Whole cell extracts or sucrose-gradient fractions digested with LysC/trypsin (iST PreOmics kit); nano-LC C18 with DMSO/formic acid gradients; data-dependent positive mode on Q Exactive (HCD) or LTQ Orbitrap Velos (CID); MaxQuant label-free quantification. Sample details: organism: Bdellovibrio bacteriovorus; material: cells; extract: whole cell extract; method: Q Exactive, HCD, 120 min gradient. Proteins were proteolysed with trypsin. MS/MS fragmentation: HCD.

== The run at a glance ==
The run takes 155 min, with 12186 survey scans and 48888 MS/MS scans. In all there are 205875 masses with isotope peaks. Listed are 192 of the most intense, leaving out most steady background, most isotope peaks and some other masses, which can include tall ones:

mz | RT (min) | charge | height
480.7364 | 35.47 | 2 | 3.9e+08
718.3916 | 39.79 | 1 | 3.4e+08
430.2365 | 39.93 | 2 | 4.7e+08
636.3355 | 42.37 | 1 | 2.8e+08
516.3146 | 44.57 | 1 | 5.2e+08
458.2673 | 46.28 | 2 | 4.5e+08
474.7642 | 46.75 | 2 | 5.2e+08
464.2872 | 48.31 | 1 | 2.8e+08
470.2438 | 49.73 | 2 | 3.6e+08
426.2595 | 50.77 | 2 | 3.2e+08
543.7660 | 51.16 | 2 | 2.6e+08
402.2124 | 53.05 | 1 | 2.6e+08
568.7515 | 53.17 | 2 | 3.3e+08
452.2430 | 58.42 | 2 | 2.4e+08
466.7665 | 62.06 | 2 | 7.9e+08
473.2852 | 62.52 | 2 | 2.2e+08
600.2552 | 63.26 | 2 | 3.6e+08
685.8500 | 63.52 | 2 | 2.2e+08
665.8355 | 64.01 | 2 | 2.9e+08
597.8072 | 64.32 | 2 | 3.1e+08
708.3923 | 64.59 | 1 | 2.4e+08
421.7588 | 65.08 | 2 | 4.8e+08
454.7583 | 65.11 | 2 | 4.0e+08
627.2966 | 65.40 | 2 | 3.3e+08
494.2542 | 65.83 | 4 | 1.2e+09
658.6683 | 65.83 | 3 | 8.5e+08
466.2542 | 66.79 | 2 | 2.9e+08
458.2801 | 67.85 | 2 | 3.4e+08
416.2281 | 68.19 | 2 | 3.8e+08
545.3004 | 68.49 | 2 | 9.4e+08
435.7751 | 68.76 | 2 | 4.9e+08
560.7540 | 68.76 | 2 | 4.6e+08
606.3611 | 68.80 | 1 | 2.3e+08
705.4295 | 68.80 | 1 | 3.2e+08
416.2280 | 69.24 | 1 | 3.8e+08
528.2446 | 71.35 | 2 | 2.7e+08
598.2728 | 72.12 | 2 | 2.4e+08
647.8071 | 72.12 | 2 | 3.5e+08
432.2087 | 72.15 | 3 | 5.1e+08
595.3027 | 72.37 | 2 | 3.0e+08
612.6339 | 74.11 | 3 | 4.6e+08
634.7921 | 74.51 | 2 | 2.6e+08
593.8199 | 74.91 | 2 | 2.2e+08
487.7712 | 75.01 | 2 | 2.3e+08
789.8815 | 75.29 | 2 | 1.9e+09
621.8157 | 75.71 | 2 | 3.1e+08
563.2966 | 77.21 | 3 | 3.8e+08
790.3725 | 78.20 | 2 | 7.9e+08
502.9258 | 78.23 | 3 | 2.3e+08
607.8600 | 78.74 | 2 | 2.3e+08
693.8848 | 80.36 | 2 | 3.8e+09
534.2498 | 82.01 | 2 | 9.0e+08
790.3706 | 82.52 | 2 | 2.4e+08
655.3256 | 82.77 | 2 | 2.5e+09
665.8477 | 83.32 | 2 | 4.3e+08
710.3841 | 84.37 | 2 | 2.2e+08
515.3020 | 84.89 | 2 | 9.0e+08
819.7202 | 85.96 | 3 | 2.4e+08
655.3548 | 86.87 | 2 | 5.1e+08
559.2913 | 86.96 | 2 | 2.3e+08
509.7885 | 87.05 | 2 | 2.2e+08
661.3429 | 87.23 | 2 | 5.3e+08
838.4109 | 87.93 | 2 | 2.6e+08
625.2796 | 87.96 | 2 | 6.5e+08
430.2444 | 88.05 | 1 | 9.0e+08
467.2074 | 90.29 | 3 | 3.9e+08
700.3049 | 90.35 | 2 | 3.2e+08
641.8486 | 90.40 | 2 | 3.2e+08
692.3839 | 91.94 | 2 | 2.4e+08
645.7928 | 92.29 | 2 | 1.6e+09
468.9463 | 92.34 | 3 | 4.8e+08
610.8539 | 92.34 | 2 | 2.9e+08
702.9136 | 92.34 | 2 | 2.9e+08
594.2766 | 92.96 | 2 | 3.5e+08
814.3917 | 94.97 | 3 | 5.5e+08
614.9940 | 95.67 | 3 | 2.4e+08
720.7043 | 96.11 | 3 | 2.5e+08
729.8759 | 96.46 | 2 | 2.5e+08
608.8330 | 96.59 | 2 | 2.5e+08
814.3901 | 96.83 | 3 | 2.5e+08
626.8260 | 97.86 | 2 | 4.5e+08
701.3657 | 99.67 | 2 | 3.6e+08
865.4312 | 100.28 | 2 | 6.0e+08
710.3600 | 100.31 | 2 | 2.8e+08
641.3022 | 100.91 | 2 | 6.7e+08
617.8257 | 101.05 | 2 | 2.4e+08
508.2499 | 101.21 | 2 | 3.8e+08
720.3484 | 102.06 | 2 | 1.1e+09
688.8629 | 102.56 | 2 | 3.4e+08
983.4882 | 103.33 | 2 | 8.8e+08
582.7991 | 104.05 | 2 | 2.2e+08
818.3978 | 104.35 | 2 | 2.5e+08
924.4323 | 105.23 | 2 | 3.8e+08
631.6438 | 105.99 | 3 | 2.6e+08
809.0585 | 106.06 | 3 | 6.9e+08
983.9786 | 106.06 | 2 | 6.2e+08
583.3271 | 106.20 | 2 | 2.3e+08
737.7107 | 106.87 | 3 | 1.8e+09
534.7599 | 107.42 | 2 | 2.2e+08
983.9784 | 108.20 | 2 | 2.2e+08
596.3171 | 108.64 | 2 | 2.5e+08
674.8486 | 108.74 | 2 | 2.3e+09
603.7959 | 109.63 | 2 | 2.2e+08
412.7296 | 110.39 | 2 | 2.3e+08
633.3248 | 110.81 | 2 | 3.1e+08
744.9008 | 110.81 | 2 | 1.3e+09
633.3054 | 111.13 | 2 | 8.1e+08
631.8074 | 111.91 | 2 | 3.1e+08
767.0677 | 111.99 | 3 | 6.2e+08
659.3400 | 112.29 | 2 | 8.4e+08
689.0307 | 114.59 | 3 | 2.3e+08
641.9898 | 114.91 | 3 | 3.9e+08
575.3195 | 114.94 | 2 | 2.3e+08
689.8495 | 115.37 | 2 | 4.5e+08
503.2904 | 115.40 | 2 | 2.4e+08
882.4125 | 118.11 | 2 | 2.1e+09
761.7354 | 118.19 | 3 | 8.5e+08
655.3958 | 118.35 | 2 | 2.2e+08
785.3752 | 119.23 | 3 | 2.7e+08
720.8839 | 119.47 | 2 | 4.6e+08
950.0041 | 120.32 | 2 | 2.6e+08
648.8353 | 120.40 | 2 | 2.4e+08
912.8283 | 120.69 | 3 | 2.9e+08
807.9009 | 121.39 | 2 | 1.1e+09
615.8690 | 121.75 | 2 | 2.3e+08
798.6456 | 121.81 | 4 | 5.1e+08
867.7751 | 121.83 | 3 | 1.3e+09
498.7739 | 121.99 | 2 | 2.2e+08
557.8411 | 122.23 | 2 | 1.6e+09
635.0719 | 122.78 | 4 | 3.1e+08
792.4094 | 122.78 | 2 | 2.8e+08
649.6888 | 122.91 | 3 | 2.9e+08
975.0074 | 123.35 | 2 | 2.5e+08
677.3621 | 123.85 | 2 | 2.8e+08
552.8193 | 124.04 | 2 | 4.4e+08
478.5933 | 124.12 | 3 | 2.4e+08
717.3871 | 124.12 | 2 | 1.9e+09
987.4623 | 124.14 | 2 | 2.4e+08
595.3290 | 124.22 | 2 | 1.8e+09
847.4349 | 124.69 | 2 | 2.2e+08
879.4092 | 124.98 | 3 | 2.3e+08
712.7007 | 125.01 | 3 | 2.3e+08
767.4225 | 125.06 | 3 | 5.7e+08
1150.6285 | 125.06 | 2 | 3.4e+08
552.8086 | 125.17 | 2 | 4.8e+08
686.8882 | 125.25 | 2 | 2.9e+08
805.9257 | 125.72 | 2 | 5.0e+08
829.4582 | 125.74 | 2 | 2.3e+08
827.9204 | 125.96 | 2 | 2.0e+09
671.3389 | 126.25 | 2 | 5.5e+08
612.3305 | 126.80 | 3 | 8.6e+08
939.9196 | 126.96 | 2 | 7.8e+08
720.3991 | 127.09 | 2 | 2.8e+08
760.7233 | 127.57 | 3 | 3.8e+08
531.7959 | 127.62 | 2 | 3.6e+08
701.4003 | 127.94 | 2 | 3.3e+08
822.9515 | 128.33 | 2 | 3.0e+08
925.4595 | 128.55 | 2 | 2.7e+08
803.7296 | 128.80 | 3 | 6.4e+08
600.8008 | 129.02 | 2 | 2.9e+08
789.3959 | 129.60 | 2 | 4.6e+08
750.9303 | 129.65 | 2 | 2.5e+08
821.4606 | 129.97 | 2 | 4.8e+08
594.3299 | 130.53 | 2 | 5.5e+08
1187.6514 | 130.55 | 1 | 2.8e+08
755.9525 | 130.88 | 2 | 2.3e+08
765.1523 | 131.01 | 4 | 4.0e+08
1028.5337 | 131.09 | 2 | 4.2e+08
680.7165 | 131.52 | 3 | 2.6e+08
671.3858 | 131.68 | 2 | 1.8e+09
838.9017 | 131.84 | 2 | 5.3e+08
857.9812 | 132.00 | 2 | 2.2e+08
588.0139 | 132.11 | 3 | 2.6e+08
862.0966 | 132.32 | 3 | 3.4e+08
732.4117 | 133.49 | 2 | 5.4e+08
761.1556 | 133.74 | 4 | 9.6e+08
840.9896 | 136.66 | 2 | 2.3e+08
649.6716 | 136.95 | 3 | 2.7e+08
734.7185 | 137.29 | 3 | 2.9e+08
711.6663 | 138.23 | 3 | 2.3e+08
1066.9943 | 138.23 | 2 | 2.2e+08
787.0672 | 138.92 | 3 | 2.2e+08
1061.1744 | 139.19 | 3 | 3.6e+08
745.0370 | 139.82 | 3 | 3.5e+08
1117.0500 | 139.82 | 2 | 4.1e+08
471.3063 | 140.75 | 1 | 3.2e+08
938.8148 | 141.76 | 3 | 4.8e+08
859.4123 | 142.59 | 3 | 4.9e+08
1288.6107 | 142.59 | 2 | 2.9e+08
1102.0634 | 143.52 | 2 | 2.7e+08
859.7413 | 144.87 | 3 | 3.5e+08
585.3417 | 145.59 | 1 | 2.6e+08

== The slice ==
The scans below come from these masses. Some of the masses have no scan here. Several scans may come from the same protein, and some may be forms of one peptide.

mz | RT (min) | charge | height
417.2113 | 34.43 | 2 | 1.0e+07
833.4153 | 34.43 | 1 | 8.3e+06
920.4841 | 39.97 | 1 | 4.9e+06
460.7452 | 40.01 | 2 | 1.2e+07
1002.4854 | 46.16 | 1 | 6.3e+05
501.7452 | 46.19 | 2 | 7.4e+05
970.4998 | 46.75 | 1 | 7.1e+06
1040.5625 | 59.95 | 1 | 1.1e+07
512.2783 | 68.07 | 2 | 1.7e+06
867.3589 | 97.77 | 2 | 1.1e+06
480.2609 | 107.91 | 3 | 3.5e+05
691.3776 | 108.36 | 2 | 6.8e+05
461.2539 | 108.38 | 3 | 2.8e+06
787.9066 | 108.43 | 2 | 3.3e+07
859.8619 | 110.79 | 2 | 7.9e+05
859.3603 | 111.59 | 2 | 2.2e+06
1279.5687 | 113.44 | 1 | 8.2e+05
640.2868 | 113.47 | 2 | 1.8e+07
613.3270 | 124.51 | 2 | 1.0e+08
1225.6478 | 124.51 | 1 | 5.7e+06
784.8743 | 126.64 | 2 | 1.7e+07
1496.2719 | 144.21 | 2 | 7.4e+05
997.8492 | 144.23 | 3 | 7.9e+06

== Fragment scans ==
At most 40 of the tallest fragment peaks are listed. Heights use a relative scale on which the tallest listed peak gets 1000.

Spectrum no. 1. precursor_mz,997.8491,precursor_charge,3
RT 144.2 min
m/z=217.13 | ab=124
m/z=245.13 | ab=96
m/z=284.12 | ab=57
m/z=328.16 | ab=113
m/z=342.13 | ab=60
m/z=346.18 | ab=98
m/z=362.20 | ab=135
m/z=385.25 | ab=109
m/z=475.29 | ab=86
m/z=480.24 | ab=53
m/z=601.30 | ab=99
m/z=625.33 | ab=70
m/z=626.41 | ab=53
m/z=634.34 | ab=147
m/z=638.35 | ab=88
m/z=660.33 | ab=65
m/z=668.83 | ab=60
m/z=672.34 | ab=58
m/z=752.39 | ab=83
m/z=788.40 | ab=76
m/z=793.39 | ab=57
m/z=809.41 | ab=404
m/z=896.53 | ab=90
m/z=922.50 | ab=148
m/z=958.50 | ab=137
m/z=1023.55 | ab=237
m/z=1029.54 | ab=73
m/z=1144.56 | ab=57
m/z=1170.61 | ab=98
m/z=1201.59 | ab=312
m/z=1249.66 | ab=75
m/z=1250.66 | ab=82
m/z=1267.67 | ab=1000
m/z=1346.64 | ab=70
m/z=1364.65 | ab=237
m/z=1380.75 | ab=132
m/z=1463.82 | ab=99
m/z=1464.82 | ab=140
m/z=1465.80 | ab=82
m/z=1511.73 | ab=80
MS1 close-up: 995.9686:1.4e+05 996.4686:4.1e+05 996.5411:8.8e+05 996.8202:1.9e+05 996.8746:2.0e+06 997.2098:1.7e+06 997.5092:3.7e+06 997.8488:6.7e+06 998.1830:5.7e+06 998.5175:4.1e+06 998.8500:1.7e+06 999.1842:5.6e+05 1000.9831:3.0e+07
Interpreted peaks: 362.20 y4 | 475.29 y5 +L | 638.35 y6 +Y | 752.39 y7 +N | 809.41 y8 +G | 922.50 y9 +L | 1023.55 y10 +T | 1170.61 y11 +F | 1267.67 y12 +P | 634.34 y12++ | 1380.75 y13 +L | 660.33 b7 | 788.40 b8 +Q | 958.50 b10 +GL | 1029.54 b11 +A | 1144.56 b12 +D | 1201.59 b13 +G | 1364.65 b14 +Y | 1511.73 b15 +F | 1249.66 y12-H2O | 625.33 y12-H2O++ | 1346.64 b14-H2O | 217.13 int(PF-CO) | 245.13 int(PF) | 328.16 int(PFT-H2O) | 346.18 int(PFT) | 1250.66 y12-H2O M+1
First choice: LGASALM[Oxidation]QGLADGYFVLPFTLGNYLGGTK selected as M+1
Confidence: 99%
From: succinate dehydrogenase (sdhA, Q6MRQ0)

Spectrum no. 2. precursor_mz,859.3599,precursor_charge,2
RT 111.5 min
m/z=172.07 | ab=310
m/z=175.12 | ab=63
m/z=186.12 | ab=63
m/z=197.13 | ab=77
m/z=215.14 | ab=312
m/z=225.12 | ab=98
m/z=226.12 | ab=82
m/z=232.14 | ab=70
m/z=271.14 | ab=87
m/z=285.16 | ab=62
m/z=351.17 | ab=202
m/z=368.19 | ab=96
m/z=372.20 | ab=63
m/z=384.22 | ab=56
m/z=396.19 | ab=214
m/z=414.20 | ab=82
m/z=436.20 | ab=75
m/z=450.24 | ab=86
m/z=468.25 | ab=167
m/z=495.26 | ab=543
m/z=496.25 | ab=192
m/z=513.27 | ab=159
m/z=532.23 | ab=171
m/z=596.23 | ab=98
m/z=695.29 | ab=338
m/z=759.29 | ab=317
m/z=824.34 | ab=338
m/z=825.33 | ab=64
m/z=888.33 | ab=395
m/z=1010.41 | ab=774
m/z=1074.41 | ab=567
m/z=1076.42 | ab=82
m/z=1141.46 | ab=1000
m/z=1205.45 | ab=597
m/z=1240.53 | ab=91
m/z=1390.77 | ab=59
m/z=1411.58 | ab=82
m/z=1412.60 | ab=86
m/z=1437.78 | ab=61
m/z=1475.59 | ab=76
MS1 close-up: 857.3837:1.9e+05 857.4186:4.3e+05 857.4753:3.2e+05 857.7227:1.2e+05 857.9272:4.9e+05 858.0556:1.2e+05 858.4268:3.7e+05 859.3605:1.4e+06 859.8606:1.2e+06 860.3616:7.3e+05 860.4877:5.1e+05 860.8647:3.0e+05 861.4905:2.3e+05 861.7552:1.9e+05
Interpreted peaks: 175.12 y1 +R | 232.14 y2 +G | 436.20 y4 +GM[Oxidation] | 596.23 y5 +C[Carbamidomethyl] | 759.29 y6 +Y | 888.33 y7 +E | 1074.41 y8 +W | 1205.45 y9 +M | 1475.59 y12 +GNV | 414.20 b4 | 513.27 b5 +V | 532.23 y5-CH4SO | 695.29 y6-CH4SO | 824.34 y7-CH4SO | 1010.41 y8-CH4SO | 1141.46 y9-CH4SO | 1240.53 y10-CH4SO | 1411.58 y12-CH4SO | 225.12 b2-H2O | 396.19 b4-H2O | 495.26 b5-H2O | 215.14 a2 | 172.07 int(GN) | 271.14 int(GNV) | 285.16 int(LGN) | 384.22 int(LGNV)
First choice: ELGNVMWEYC[Carbamidomethyl]GM[Oxidation]GR
Confidence: 99%
From: succinate dehydrogenase (sdhA, Q6MRQ0)

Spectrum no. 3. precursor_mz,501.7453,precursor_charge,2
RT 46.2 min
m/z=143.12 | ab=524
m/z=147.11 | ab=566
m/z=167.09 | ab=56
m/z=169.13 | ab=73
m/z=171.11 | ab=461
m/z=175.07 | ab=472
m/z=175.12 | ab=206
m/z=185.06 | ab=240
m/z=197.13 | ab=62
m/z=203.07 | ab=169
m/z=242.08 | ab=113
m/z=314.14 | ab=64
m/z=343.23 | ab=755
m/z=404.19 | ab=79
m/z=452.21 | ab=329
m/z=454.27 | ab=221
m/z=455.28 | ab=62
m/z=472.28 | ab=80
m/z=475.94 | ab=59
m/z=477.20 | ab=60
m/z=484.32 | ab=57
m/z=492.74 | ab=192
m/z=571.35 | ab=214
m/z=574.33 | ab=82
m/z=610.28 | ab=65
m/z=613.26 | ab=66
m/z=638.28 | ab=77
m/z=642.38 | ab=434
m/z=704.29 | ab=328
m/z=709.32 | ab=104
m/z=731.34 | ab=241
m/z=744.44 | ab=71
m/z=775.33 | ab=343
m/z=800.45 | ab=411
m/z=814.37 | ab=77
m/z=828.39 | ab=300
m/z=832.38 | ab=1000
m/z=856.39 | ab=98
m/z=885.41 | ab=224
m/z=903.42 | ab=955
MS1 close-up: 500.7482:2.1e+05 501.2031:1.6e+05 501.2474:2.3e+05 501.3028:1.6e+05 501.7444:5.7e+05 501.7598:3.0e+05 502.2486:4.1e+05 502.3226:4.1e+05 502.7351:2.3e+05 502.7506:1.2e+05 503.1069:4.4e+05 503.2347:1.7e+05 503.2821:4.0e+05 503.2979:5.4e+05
Interpreted peaks: 147.11 y1 +K | 731.34 y6 | 832.38 y7 +T | 903.42 y8 +A | 452.21 y8++ | 171.11 b2 +VA | 638.28 b6 | 709.32 b7 +A | 856.39 b8 +F | 613.26 y5-NH3 | 814.37 y7-H2O | 885.41 y8-H2O | 143.12 a2 | 610.28 a6 | 828.39 a8 | 492.74 p-H2O++
First choice: VATTNEAFK with a sodium ion in place of a proton (+21.982 Da); the site is not settled
Confidence: 90%
From: succinate dehydrogenase (sdhA, Q6MRQ0)

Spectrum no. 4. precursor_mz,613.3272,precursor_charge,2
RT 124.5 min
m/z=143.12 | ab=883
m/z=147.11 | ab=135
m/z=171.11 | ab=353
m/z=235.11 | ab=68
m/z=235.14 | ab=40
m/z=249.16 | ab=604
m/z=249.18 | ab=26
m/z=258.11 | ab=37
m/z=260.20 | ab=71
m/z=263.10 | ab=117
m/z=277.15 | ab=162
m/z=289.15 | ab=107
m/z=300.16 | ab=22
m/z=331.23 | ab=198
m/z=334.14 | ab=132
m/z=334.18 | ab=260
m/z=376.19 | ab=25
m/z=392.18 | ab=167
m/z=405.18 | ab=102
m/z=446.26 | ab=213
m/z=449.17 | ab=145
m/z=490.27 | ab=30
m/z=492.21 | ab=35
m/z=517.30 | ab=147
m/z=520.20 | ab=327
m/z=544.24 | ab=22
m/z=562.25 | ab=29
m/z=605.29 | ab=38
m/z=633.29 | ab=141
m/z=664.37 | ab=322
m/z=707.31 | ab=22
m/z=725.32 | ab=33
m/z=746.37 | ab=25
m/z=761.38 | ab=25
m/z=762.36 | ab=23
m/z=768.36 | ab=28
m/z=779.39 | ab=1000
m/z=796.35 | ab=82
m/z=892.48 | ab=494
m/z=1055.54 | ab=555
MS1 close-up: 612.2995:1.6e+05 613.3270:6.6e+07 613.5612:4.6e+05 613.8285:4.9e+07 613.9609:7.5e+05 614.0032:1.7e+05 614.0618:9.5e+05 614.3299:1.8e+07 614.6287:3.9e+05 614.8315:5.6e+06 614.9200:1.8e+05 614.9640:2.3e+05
Interpreted peaks: 147.11 y1 +K | 260.20 y2 +I | 331.23 y3 +A | 446.26 y4 +D | 517.30 y5 +A | 664.37 y6 +F | 779.39 y7 +D | 892.48 y8 +L | 1055.54 y9 +Y | 171.11 b2 +AV | 334.18 b3 +Y | 761.38 y7-H2O | 762.36 y7-NH3 | 143.12 a2 | 235.11 int(DF-CO) | 249.16 int(YL-CO) | 258.11 int(ADA) | 263.10 int(DF) | 277.15 int(YL) | 300.16 int(DAI) | 334.14 int(DFA) | 376.19 int(LDF) | 392.18 int(YLD) | 405.18 int(FADA) | 449.17 int(DFAD)
First choice: AVYLDFADAIK
Confidence: 99%
From: succinate dehydrogenase (sdhA, Q6MRQ0)

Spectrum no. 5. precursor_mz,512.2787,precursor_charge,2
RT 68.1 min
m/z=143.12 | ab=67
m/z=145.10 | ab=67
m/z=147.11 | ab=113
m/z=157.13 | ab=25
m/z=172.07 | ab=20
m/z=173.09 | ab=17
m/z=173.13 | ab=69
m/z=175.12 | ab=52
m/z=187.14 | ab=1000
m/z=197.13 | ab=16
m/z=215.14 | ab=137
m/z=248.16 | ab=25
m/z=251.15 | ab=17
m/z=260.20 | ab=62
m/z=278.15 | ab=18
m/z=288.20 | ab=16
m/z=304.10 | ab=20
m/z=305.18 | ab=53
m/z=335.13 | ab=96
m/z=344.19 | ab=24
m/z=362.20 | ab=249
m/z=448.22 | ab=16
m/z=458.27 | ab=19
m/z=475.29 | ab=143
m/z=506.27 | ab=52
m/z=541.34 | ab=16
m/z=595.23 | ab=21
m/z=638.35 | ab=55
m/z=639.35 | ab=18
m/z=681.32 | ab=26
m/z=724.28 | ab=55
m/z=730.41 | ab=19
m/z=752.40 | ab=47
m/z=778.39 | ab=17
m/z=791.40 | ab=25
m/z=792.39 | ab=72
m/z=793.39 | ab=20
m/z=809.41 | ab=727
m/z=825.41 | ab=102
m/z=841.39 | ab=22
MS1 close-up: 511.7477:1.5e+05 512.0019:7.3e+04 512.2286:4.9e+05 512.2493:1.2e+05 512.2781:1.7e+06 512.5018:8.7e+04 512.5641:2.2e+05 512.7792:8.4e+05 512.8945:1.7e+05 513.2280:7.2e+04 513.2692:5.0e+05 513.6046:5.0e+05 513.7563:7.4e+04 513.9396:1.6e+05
Interpreted peaks: 147.11 y1 +K | 248.16 y2 +T | 305.18 y3 +G | 362.20 y4 +G | 475.29 y5 +L | 638.35 y6 +Y | 752.40 y7 +N | 809.41 y8 +G | 215.14 b2 +TL | 344.19 y4-H2O | 791.40 y8-H2O | 792.39 y8-NH3 | 197.13 b2-H2O | 187.14 a2 | 172.07 int(GN) | 335.13 int(GNY) | 448.22 int(LGNY)
First choice: TLGNYLGGTK
Confidence: 99%
From: succinate dehydrogenase (sdhA, Q6MRQ0)

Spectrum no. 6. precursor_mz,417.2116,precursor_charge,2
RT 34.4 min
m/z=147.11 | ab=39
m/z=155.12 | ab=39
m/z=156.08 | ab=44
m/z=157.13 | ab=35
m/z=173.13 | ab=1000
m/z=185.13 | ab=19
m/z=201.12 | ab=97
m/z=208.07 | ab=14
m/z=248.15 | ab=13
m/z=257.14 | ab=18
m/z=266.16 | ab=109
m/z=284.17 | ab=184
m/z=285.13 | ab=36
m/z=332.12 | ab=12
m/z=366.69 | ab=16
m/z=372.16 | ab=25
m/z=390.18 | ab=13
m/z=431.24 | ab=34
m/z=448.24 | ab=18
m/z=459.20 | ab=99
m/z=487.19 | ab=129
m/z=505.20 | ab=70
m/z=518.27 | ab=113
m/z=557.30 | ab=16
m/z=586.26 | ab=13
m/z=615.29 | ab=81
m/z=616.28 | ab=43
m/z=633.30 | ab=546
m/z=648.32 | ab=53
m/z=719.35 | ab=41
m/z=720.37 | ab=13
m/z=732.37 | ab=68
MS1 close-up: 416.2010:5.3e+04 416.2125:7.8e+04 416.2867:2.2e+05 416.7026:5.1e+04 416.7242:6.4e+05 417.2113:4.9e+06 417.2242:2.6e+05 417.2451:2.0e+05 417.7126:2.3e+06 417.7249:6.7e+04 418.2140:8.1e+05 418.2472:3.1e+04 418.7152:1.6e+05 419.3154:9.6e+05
Interpreted peaks: 147.11 y1 +K | 284.17 y2 +H | 431.24 y3 +F | 518.27 y4 +S | 633.30 y5 +D | 732.37 y6 +V | 366.69 y6++ | 201.12 b2 +TV | 266.16 y2-H2O | 615.29 y5-H2O | 173.13 a2 | 257.14 int(FH-CO) | 285.13 int(FH) | 372.16 int(SFH) | 487.19 int(DSFH)
First choice: TVDSFHK
Confidence: 99%
From: succinate dehydrogenase (sdhA, Q6MRQ0)

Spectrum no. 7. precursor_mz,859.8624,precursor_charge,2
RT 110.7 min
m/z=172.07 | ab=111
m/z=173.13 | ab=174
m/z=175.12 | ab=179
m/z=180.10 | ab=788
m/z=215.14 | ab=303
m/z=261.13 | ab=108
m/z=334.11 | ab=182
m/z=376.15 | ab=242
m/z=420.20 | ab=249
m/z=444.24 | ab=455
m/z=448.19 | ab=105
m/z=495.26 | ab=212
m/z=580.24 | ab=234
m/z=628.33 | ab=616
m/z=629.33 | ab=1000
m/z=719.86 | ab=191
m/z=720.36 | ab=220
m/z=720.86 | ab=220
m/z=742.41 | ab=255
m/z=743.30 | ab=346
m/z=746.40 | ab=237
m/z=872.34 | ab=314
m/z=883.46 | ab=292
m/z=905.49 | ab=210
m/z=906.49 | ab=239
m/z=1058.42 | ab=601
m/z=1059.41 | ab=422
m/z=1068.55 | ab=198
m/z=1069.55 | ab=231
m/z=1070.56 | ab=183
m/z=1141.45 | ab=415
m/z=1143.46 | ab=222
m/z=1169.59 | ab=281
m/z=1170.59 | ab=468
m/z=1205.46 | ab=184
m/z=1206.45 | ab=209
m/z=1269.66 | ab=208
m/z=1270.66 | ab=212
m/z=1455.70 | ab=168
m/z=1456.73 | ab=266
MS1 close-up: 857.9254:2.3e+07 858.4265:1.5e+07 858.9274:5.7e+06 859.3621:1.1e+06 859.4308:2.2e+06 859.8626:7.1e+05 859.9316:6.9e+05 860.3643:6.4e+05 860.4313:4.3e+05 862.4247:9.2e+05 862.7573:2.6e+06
Interpreted peaks: 175.12 y1 +R | 420.20 y4 +GMG | 580.24 y5 +C[Carbamidomethyl] | 743.30 y6 +Y | 872.34 y7 +E | 1058.42 y8 +W | 1205.46 y9 +M[Oxidation] | 495.26 b5-H2O | 215.14 a2 | 1206.45 y9 M+1
First choice: ELGNVM[Oxidation]WEYC[Carbamidomethyl]GMGR selected as M+1
Confidence: 99%
From: succinate dehydrogenase (sdhA, Q6MRQ0)

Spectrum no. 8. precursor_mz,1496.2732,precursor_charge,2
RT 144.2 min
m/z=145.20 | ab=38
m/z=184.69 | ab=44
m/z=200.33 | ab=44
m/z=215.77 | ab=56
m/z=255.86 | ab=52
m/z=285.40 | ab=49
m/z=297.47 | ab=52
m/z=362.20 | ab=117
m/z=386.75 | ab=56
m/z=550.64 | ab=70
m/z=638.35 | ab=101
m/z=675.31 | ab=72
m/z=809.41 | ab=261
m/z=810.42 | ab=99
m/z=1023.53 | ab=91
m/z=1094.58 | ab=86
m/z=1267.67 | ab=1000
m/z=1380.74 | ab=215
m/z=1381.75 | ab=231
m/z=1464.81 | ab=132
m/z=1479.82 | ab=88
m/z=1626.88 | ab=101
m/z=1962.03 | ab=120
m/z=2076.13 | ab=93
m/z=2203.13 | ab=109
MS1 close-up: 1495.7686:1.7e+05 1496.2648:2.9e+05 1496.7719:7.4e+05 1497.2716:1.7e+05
Interpreted peaks: 362.20 y4 | 638.35 y6 +YL | 809.41 y8 +GN | 1023.53 y10 +TL | 1267.67 y12 +PF | 1380.74 y13 +L | 1479.82 y14 +V | 1626.88 y15 +F | 1962.03 y18 +DGY | 2203.13 y21 +GLA | 1381.75 y13 M+1
First choice: LGASALM[Oxidation]QGLADGYFVLPFTLGNYLGGTK selected as M+1
Confidence: 90%
From: succinate dehydrogenase (sdhA, Q6MRQ0)

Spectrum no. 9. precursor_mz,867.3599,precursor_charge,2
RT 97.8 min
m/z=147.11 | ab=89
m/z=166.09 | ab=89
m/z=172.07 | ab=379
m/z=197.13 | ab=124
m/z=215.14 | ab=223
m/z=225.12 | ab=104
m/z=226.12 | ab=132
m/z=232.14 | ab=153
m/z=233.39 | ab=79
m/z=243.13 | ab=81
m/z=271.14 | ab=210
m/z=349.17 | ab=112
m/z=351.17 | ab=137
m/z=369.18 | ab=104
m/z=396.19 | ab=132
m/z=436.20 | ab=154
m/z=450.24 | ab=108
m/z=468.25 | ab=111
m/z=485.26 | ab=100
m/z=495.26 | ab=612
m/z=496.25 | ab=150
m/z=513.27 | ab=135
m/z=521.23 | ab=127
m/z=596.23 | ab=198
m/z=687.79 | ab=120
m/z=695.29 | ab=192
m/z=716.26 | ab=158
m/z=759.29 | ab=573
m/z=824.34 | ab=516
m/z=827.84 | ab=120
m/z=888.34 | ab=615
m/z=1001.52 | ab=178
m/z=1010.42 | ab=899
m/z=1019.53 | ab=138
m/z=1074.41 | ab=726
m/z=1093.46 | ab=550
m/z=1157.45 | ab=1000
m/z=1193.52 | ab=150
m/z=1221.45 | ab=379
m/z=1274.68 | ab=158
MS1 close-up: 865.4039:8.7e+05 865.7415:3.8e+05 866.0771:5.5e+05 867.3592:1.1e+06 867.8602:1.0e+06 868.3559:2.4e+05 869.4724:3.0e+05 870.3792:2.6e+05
Against scan 2, the neutral mass is about 16.00 Da heavier. Recurring here: that scan's b5, y2, y4, y5, y6, y7 and y8. Moved by the same mass: scan 2's y9 to 1221.45.
Interpreted peaks: 232.14 y2 +GR | 436.20 y4 +GM[Oxidation] | 596.23 y5 +C[Carbamidomethyl] | 759.29 y6 +Y | 888.34 y7 +E | 1074.41 y8 +W | 1221.45 y9 +M[Oxidation] | 243.13 b2 +EL | 513.27 b5 +GNV | 695.29 y6-CH4SO | 824.34 y7-CH4SO | 1010.42 y8-CH4SO | 1157.45 y9-CH4SO | 225.12 b2-H2O | 396.19 b4-H2O | 495.26 b5-H2O | 215.14 a2 | 271.14 int(GNV)
First choice: ELGNVM[Oxidation]WEYC[Carbamidomethyl]GM[Oxidation]GR
Confidence: 99%
From: succinate dehydrogenase (sdhA, Q6MRQ0)

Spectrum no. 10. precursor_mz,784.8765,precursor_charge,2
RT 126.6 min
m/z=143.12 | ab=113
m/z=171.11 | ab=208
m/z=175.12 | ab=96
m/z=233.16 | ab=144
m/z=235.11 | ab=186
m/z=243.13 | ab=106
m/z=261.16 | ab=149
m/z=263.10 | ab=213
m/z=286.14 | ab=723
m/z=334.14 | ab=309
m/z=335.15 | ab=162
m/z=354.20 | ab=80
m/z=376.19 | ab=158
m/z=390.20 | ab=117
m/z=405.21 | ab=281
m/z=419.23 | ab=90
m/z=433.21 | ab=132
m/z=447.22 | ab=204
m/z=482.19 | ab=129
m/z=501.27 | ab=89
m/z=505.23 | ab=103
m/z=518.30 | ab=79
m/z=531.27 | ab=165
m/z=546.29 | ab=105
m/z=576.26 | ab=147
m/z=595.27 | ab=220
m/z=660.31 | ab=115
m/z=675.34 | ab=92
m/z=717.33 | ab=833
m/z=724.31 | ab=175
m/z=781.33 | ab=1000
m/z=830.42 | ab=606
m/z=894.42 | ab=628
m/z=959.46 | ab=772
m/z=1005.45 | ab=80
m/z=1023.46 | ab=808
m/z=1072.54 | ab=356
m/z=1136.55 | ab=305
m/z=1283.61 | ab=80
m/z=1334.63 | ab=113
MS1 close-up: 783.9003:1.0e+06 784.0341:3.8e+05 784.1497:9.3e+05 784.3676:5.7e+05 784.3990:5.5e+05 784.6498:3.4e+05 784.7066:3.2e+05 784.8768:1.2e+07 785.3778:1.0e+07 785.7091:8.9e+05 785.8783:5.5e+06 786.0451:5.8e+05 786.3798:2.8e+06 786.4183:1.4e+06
Interpreted peaks: 175.12 y1 +R | 335.15 y2 +C[Carbamidomethyl] | 482.19 y3 +M[Oxidation] | 595.27 y4 +L | 724.31 y5 +E | 781.33 y6 +G | 894.42 y7 +L | 1023.46 y8 +E | 1136.55 y9 +L | 1283.61 y10 +F | 171.11 b2 +VA | 286.14 b3 +D | 433.21 b4 +F | 546.29 b5 +L | 675.34 b6 +E | 531.27 y4-CH4SO | 660.31 y5-CH4SO | 717.33 y6-CH4SO | 830.42 y7-CH4SO | 959.46 y8-CH4SO | 1005.45 y8-H2O | 1072.54 y9-CH4SO | 1334.63 y11-CH4SO | 143.12 a2 | 405.21 a4 | 518.30 a5 | 233.16 int(FL-CO) | 235.11 int(DF-CO) | 243.13 int(LE) | 261.16 int(FL) | 263.10 int(DF) | 334.14 int(ADF) | 376.19 int(DFL) | 390.20 int(FLE) | 447.22 int(ADFL) | 505.23 int(DFLE)
First choice: VADFLELGELM[Oxidation]C[Carbamidomethyl]R
Confidence: 50%
Lower-ranked matches: VADFIELGELM[Oxidation]C[Carbamidomethyl]R (50%)
I/L variants: identical fragment masses.
From: succinate dehydrogenase (sdhA, Q6MRQ0)

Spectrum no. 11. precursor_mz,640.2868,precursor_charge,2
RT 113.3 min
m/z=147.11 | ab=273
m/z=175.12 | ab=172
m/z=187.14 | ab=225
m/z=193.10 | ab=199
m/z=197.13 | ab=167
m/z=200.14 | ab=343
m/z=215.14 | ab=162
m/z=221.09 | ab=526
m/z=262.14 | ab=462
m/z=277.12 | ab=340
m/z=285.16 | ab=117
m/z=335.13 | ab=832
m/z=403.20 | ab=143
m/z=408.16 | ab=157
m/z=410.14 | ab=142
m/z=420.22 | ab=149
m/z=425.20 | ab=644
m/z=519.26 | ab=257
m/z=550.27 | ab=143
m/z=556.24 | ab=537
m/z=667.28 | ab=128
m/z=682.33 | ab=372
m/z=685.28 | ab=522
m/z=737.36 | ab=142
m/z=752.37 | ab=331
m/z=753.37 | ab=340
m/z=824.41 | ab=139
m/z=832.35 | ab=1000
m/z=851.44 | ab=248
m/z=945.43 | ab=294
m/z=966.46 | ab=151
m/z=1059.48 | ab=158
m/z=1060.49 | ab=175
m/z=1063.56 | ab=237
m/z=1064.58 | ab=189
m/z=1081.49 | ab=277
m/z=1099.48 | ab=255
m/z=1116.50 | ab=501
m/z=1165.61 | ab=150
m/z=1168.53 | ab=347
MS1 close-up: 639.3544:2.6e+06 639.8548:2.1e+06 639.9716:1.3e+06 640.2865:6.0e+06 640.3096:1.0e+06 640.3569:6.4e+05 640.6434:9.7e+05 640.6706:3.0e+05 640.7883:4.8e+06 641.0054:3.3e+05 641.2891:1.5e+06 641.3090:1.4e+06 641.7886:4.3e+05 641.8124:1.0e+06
Interpreted peaks: 147.11 y1 +K | 262.14 y2 +D | 425.20 y3 +Y | 556.24 y4 +M | 685.28 y5 +E | 832.35 y6 +F | 945.43 y7 +L | 1059.48 y8 +N | 1116.50 y9 +G | 221.09 b2 +YG | 335.13 b3 +N | 667.28 y5-H2O | 193.10 a2 | 277.12 int(FE) | 285.16 int(GNL) | 408.16 int(FEM) | 410.14 int(MYD)
First choice: YGNLFEMYDK
Confidence: 99%
From: succinate dehydrogenase (sdhA, Q6MRQ0)

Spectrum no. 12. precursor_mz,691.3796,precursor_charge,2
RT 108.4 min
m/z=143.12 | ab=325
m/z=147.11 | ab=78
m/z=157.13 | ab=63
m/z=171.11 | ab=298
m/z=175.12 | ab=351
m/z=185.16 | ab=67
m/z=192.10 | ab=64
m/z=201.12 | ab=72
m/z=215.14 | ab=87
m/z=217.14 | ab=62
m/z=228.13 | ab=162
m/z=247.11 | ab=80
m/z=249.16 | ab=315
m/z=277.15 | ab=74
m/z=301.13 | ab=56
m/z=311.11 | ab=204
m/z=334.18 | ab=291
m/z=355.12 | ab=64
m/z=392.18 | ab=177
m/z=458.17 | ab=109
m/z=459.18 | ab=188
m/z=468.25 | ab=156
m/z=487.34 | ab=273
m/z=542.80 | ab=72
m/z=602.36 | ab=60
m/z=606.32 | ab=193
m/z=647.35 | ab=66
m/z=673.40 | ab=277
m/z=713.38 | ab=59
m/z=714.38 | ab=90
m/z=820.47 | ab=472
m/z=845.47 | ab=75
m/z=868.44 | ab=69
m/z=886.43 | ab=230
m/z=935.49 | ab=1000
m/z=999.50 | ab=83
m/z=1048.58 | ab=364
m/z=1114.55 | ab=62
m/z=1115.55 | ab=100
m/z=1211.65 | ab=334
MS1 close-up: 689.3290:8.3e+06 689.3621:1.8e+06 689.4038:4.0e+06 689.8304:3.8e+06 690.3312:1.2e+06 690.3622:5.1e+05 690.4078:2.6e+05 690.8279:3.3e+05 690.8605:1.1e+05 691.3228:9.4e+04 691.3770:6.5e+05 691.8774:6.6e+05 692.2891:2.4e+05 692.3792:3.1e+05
Against scan 4, the neutral mass is about 156.10 Da heavier. The peaks in common include scan 4's b2 and b3. Moved by the same mass: scan 4's y3 to 487.34 (y4 here), y4 to 602.36 (y5 here), y5 to 673.40 (y6 here), y6 to 820.47 (y7 here), y7 to 935.49 (y8 here).
Interpreted peaks: 175.12 y1 +R | 487.34 y4 +AIK | 602.36 y5 +D | 673.40 y6 +A | 820.47 y7 +F | 935.49 y8 +D | 468.25 y8++ | 1048.58 y9 +L | 1211.65 y10 +Y | 606.32 y10++ | 171.11 b2 +AV | 334.18 b3 +Y | 647.35 y11-NH3++ | 143.12 a2 | 249.16 int(YL-CO) | 277.15 int(YL) | 392.18 int(YLD)
First choice: AVYLDFADAIKR
Confidence: 99%
From: succinate dehydrogenase (sdhA, Q6MRQ0)

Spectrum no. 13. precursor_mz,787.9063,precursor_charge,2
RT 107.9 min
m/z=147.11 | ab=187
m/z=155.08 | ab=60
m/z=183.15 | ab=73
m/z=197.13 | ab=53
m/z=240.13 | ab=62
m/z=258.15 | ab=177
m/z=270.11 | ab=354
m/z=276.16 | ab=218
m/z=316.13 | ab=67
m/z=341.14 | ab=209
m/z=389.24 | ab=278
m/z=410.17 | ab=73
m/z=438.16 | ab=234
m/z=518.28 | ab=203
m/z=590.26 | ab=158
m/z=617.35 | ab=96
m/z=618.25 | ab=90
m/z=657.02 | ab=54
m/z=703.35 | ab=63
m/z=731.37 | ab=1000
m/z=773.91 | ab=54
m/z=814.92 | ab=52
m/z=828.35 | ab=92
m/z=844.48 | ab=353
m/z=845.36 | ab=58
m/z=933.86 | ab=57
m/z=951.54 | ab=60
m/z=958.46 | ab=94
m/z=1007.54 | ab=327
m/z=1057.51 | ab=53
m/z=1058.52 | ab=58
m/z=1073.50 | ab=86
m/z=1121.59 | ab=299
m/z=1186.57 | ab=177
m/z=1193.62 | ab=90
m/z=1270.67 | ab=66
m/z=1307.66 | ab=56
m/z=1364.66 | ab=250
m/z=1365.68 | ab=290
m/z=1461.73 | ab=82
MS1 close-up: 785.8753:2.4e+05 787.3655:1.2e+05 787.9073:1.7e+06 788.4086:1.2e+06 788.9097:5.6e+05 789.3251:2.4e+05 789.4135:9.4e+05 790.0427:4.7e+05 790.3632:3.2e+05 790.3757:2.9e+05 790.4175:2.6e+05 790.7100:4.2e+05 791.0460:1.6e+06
Interpreted peaks: 147.11 y1 +K | 276.16 y2 +E | 389.24 y3 +L | 518.28 y4 +E | 617.35 y5 +V | 844.48 y7 +LN | 1007.54 y8 +Y | 1121.59 y9 +N | 1307.66 y11 +DA | 1364.66 y12 +G | 1461.73 y13 +P | 731.37 y13++ | 958.46 b9 | 1186.57 b11 +VE | 258.15 y2-H2O | 183.15 a2 | 155.08 int(PG) | 270.11 int(PGD) | 341.14 int(PGDA) | 618.25 int(PGDANY) | 1365.68 y12 M+1
First choice: IPGDANYLNVELEK
Confidence: 99%
From: succinate dehydrogenase (sdhA, Q6MRQ0)

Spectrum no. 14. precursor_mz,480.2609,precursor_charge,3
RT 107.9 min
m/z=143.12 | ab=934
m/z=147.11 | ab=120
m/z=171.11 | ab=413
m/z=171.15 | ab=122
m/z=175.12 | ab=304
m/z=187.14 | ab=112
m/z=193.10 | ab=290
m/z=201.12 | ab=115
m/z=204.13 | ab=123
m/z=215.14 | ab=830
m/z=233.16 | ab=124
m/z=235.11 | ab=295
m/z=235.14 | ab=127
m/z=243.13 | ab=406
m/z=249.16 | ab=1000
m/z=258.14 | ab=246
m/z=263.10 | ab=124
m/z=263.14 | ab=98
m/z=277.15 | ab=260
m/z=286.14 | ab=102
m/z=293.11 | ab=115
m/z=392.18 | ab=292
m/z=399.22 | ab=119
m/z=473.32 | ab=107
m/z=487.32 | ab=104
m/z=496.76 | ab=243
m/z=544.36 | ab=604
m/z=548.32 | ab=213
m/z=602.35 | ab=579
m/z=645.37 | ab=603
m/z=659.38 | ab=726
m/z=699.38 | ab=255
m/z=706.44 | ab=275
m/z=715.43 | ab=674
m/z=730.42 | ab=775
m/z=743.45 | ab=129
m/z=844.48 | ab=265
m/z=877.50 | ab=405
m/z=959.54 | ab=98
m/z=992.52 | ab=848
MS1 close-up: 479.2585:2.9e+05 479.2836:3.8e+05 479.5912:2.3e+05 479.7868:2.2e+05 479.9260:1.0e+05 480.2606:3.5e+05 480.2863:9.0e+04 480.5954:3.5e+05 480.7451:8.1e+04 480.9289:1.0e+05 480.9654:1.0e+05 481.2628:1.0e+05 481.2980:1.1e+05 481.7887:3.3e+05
Relative to scan 12, this peptide measures about 57.02 Da heavier. The peaks in common include that scan's b2 and y1. Shifted by that mass: that scan's y4 to 544.36, y5 to 659.38, y6 to 730.42, y7 to 877.50, y8 to 992.52.
Interpreted peaks: 175.12 y1 +R | 473.32 y3 +IK[Carbamidomethyl] | 544.36 y4 +A | 659.38 y5 +D | 730.42 y6 +A | 877.50 y7 +F | 992.52 y8 +D | 496.76 y8++ | 171.11 b2 +AV | 143.12 a2 | 392.18 int(YLD)
First choice: AVYLDFADAIK[Carbamidomethyl]R
Confidence: 70%
From: succinate dehydrogenase (sdhA, Q6MRQ0), if the peptide is right

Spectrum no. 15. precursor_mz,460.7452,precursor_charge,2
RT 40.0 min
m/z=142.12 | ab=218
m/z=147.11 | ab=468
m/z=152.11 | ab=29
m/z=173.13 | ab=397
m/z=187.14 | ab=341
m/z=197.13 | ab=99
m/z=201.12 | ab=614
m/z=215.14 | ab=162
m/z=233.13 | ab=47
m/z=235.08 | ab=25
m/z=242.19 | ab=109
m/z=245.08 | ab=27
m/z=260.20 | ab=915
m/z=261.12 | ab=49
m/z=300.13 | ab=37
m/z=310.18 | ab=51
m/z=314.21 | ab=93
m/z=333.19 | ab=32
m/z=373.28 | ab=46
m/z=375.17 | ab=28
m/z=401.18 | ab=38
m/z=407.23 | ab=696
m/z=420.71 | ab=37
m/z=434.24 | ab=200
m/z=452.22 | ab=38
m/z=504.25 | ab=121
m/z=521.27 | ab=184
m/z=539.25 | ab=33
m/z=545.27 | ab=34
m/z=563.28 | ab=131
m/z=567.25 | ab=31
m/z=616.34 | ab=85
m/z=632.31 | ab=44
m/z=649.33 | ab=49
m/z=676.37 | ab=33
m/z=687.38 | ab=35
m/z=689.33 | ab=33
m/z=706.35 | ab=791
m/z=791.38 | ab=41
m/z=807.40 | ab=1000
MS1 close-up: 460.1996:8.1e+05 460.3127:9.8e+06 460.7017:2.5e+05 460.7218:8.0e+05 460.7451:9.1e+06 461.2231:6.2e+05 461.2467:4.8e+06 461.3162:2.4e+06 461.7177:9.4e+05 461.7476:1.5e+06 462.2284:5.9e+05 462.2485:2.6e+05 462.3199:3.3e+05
Interpreted peaks: 147.11 y1 +K | 310.18 y2 +Y | 407.23 y3 +P | 521.27 y4 +N | 649.33 y5 +Q | 706.35 y6 +G | 807.40 y7 +T | 215.14 b2 +IT | 504.25 y4-NH3 | 632.31 y5-NH3 | 689.33 y6-NH3 | 197.13 b2-H2O | 187.14 a2 | 233.13 int(PY-CO) | 261.12 int(PY) | 300.13 int(GQN) | 375.17 int(NPY)
First choice: ITGQNPYK
Confidence: 99%
From: succinate dehydrogenase (sdhA, Q6MRQ0)

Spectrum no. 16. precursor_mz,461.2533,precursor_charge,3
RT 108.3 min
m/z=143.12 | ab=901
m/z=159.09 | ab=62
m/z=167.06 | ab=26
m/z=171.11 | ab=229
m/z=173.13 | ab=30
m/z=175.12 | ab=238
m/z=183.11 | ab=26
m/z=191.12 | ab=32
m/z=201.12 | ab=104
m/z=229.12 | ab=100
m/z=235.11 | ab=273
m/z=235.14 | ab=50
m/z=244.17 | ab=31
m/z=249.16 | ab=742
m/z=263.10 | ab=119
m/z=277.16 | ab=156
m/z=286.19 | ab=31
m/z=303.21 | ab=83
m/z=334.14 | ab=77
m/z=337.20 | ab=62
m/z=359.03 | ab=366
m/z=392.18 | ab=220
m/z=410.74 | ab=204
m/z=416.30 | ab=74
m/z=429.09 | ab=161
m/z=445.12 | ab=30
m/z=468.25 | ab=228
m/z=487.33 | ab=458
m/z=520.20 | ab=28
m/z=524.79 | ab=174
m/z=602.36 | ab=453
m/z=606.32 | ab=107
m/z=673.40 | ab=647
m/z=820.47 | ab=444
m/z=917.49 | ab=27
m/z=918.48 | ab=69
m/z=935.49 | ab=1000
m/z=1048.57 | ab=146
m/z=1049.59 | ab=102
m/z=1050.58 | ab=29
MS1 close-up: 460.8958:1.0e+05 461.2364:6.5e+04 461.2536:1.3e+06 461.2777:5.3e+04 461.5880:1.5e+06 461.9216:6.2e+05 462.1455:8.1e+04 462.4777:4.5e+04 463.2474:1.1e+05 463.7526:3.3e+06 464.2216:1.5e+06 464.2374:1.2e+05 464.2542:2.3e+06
Same neutral mass as scan 12, in a different charge state and at about the same time. The peaks in common include scan 12's y4, y5, y6, y7, y8, y8++, y9 and y10++.
Interpreted peaks: 175.12 y1 +R | 303.21 y2 +K | 416.30 y3 +I | 487.33 y4 +A | 244.17 y4++ | 602.36 y5 +D | 673.40 y6 +A | 337.20 y6++ | 820.47 y7 +F | 410.74 y7++ | 935.49 y8 +D | 468.25 y8++ | 1048.57 y9 +L | 524.79 y9++ | 606.32 y10++ +Y | 171.11 b2 +AV | 286.19 y2-NH3 | 917.49 y8-H2O | 143.12 a2 | 201.12 int(LD-CO) | 229.12 int(LD) | 235.11 int(DF-CO) | 249.16 int(YL-CO) | 263.10 int(DF) | 277.16 int(YL) | 334.14 int(DFA) | 392.18 int(YLD)
First choice: AVYLDFADAIKR
Confidence: 99%
From: succinate dehydrogenase (sdhA, Q6MRQ0)

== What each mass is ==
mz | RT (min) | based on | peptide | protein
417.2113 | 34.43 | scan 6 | TVDSFHK | sdhA
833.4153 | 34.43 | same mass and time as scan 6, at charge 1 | TVDSFHK | sdhA
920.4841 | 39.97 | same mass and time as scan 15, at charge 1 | ITGQNPYK | sdhA
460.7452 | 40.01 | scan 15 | ITGQNPYK | sdhA
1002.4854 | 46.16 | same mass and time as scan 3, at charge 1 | VATTNEAFK and a sodium ion in place of a proton (+21.982 Da), position not fixed by the fragments | sdhA
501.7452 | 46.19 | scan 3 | VATTNEAFK plus a sodium ion in place of a proton (+21.982 Da), site not determined | sdhA
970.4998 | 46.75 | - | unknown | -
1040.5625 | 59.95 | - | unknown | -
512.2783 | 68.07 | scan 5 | TLGNYLGGTK | sdhA
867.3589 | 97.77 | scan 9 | ELGNVM[Oxidation]WEYC[Carbamidomethyl]GM[Oxidation]GR | sdhA
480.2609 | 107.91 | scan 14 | AVYLDFADAIK[Carbamidomethyl]R (uncertain) | sdhA, if the peptide is right
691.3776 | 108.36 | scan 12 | AVYLDFADAIKR | sdhA
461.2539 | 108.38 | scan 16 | AVYLDFADAIKR | sdhA
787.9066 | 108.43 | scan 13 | IPGDANYLNVELEK | sdhA
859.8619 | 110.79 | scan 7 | ELGNVM[Oxidation]WEYC[Carbamidomethyl]GMGR selected as M+1 | sdhA
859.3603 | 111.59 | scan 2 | ELGNVMWEYC[Carbamidomethyl]GM[Oxidation]GR | sdhA
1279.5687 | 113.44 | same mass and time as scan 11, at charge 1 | YGNLFEMYDK | sdhA
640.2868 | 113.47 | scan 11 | YGNLFEMYDK | sdhA
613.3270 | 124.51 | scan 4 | AVYLDFADAIK | sdhA
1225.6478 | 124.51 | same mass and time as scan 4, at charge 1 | AVYLDFADAIK | sdhA
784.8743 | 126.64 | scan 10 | VADFLELGELM[Oxidation]C[Carbamidomethyl]R (I or L uncertain) | sdhA
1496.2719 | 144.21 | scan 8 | LGASALM[Oxidation]QGLADGYFVLPFTLGNYLGGTK selected as M+1 | sdhA
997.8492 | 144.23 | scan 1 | LGASALM[Oxidation]QGLADGYFVLPFTLGNYLGGTK selected as M+1 | sdhA

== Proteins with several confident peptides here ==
- Scans 1, 2, 3, 4, 5, 6, 7, 8, 9, 10, 11, 12, 13, 15 and 16: 11 peptides of succinate dehydrogenase (sdhA, Q6MRQ0). These scans cover residues 355-366, 376-393, 438-466, 470-478, 499-519, 544-557 and 561-573 of its 638 residues. Scan 14 may belong here too.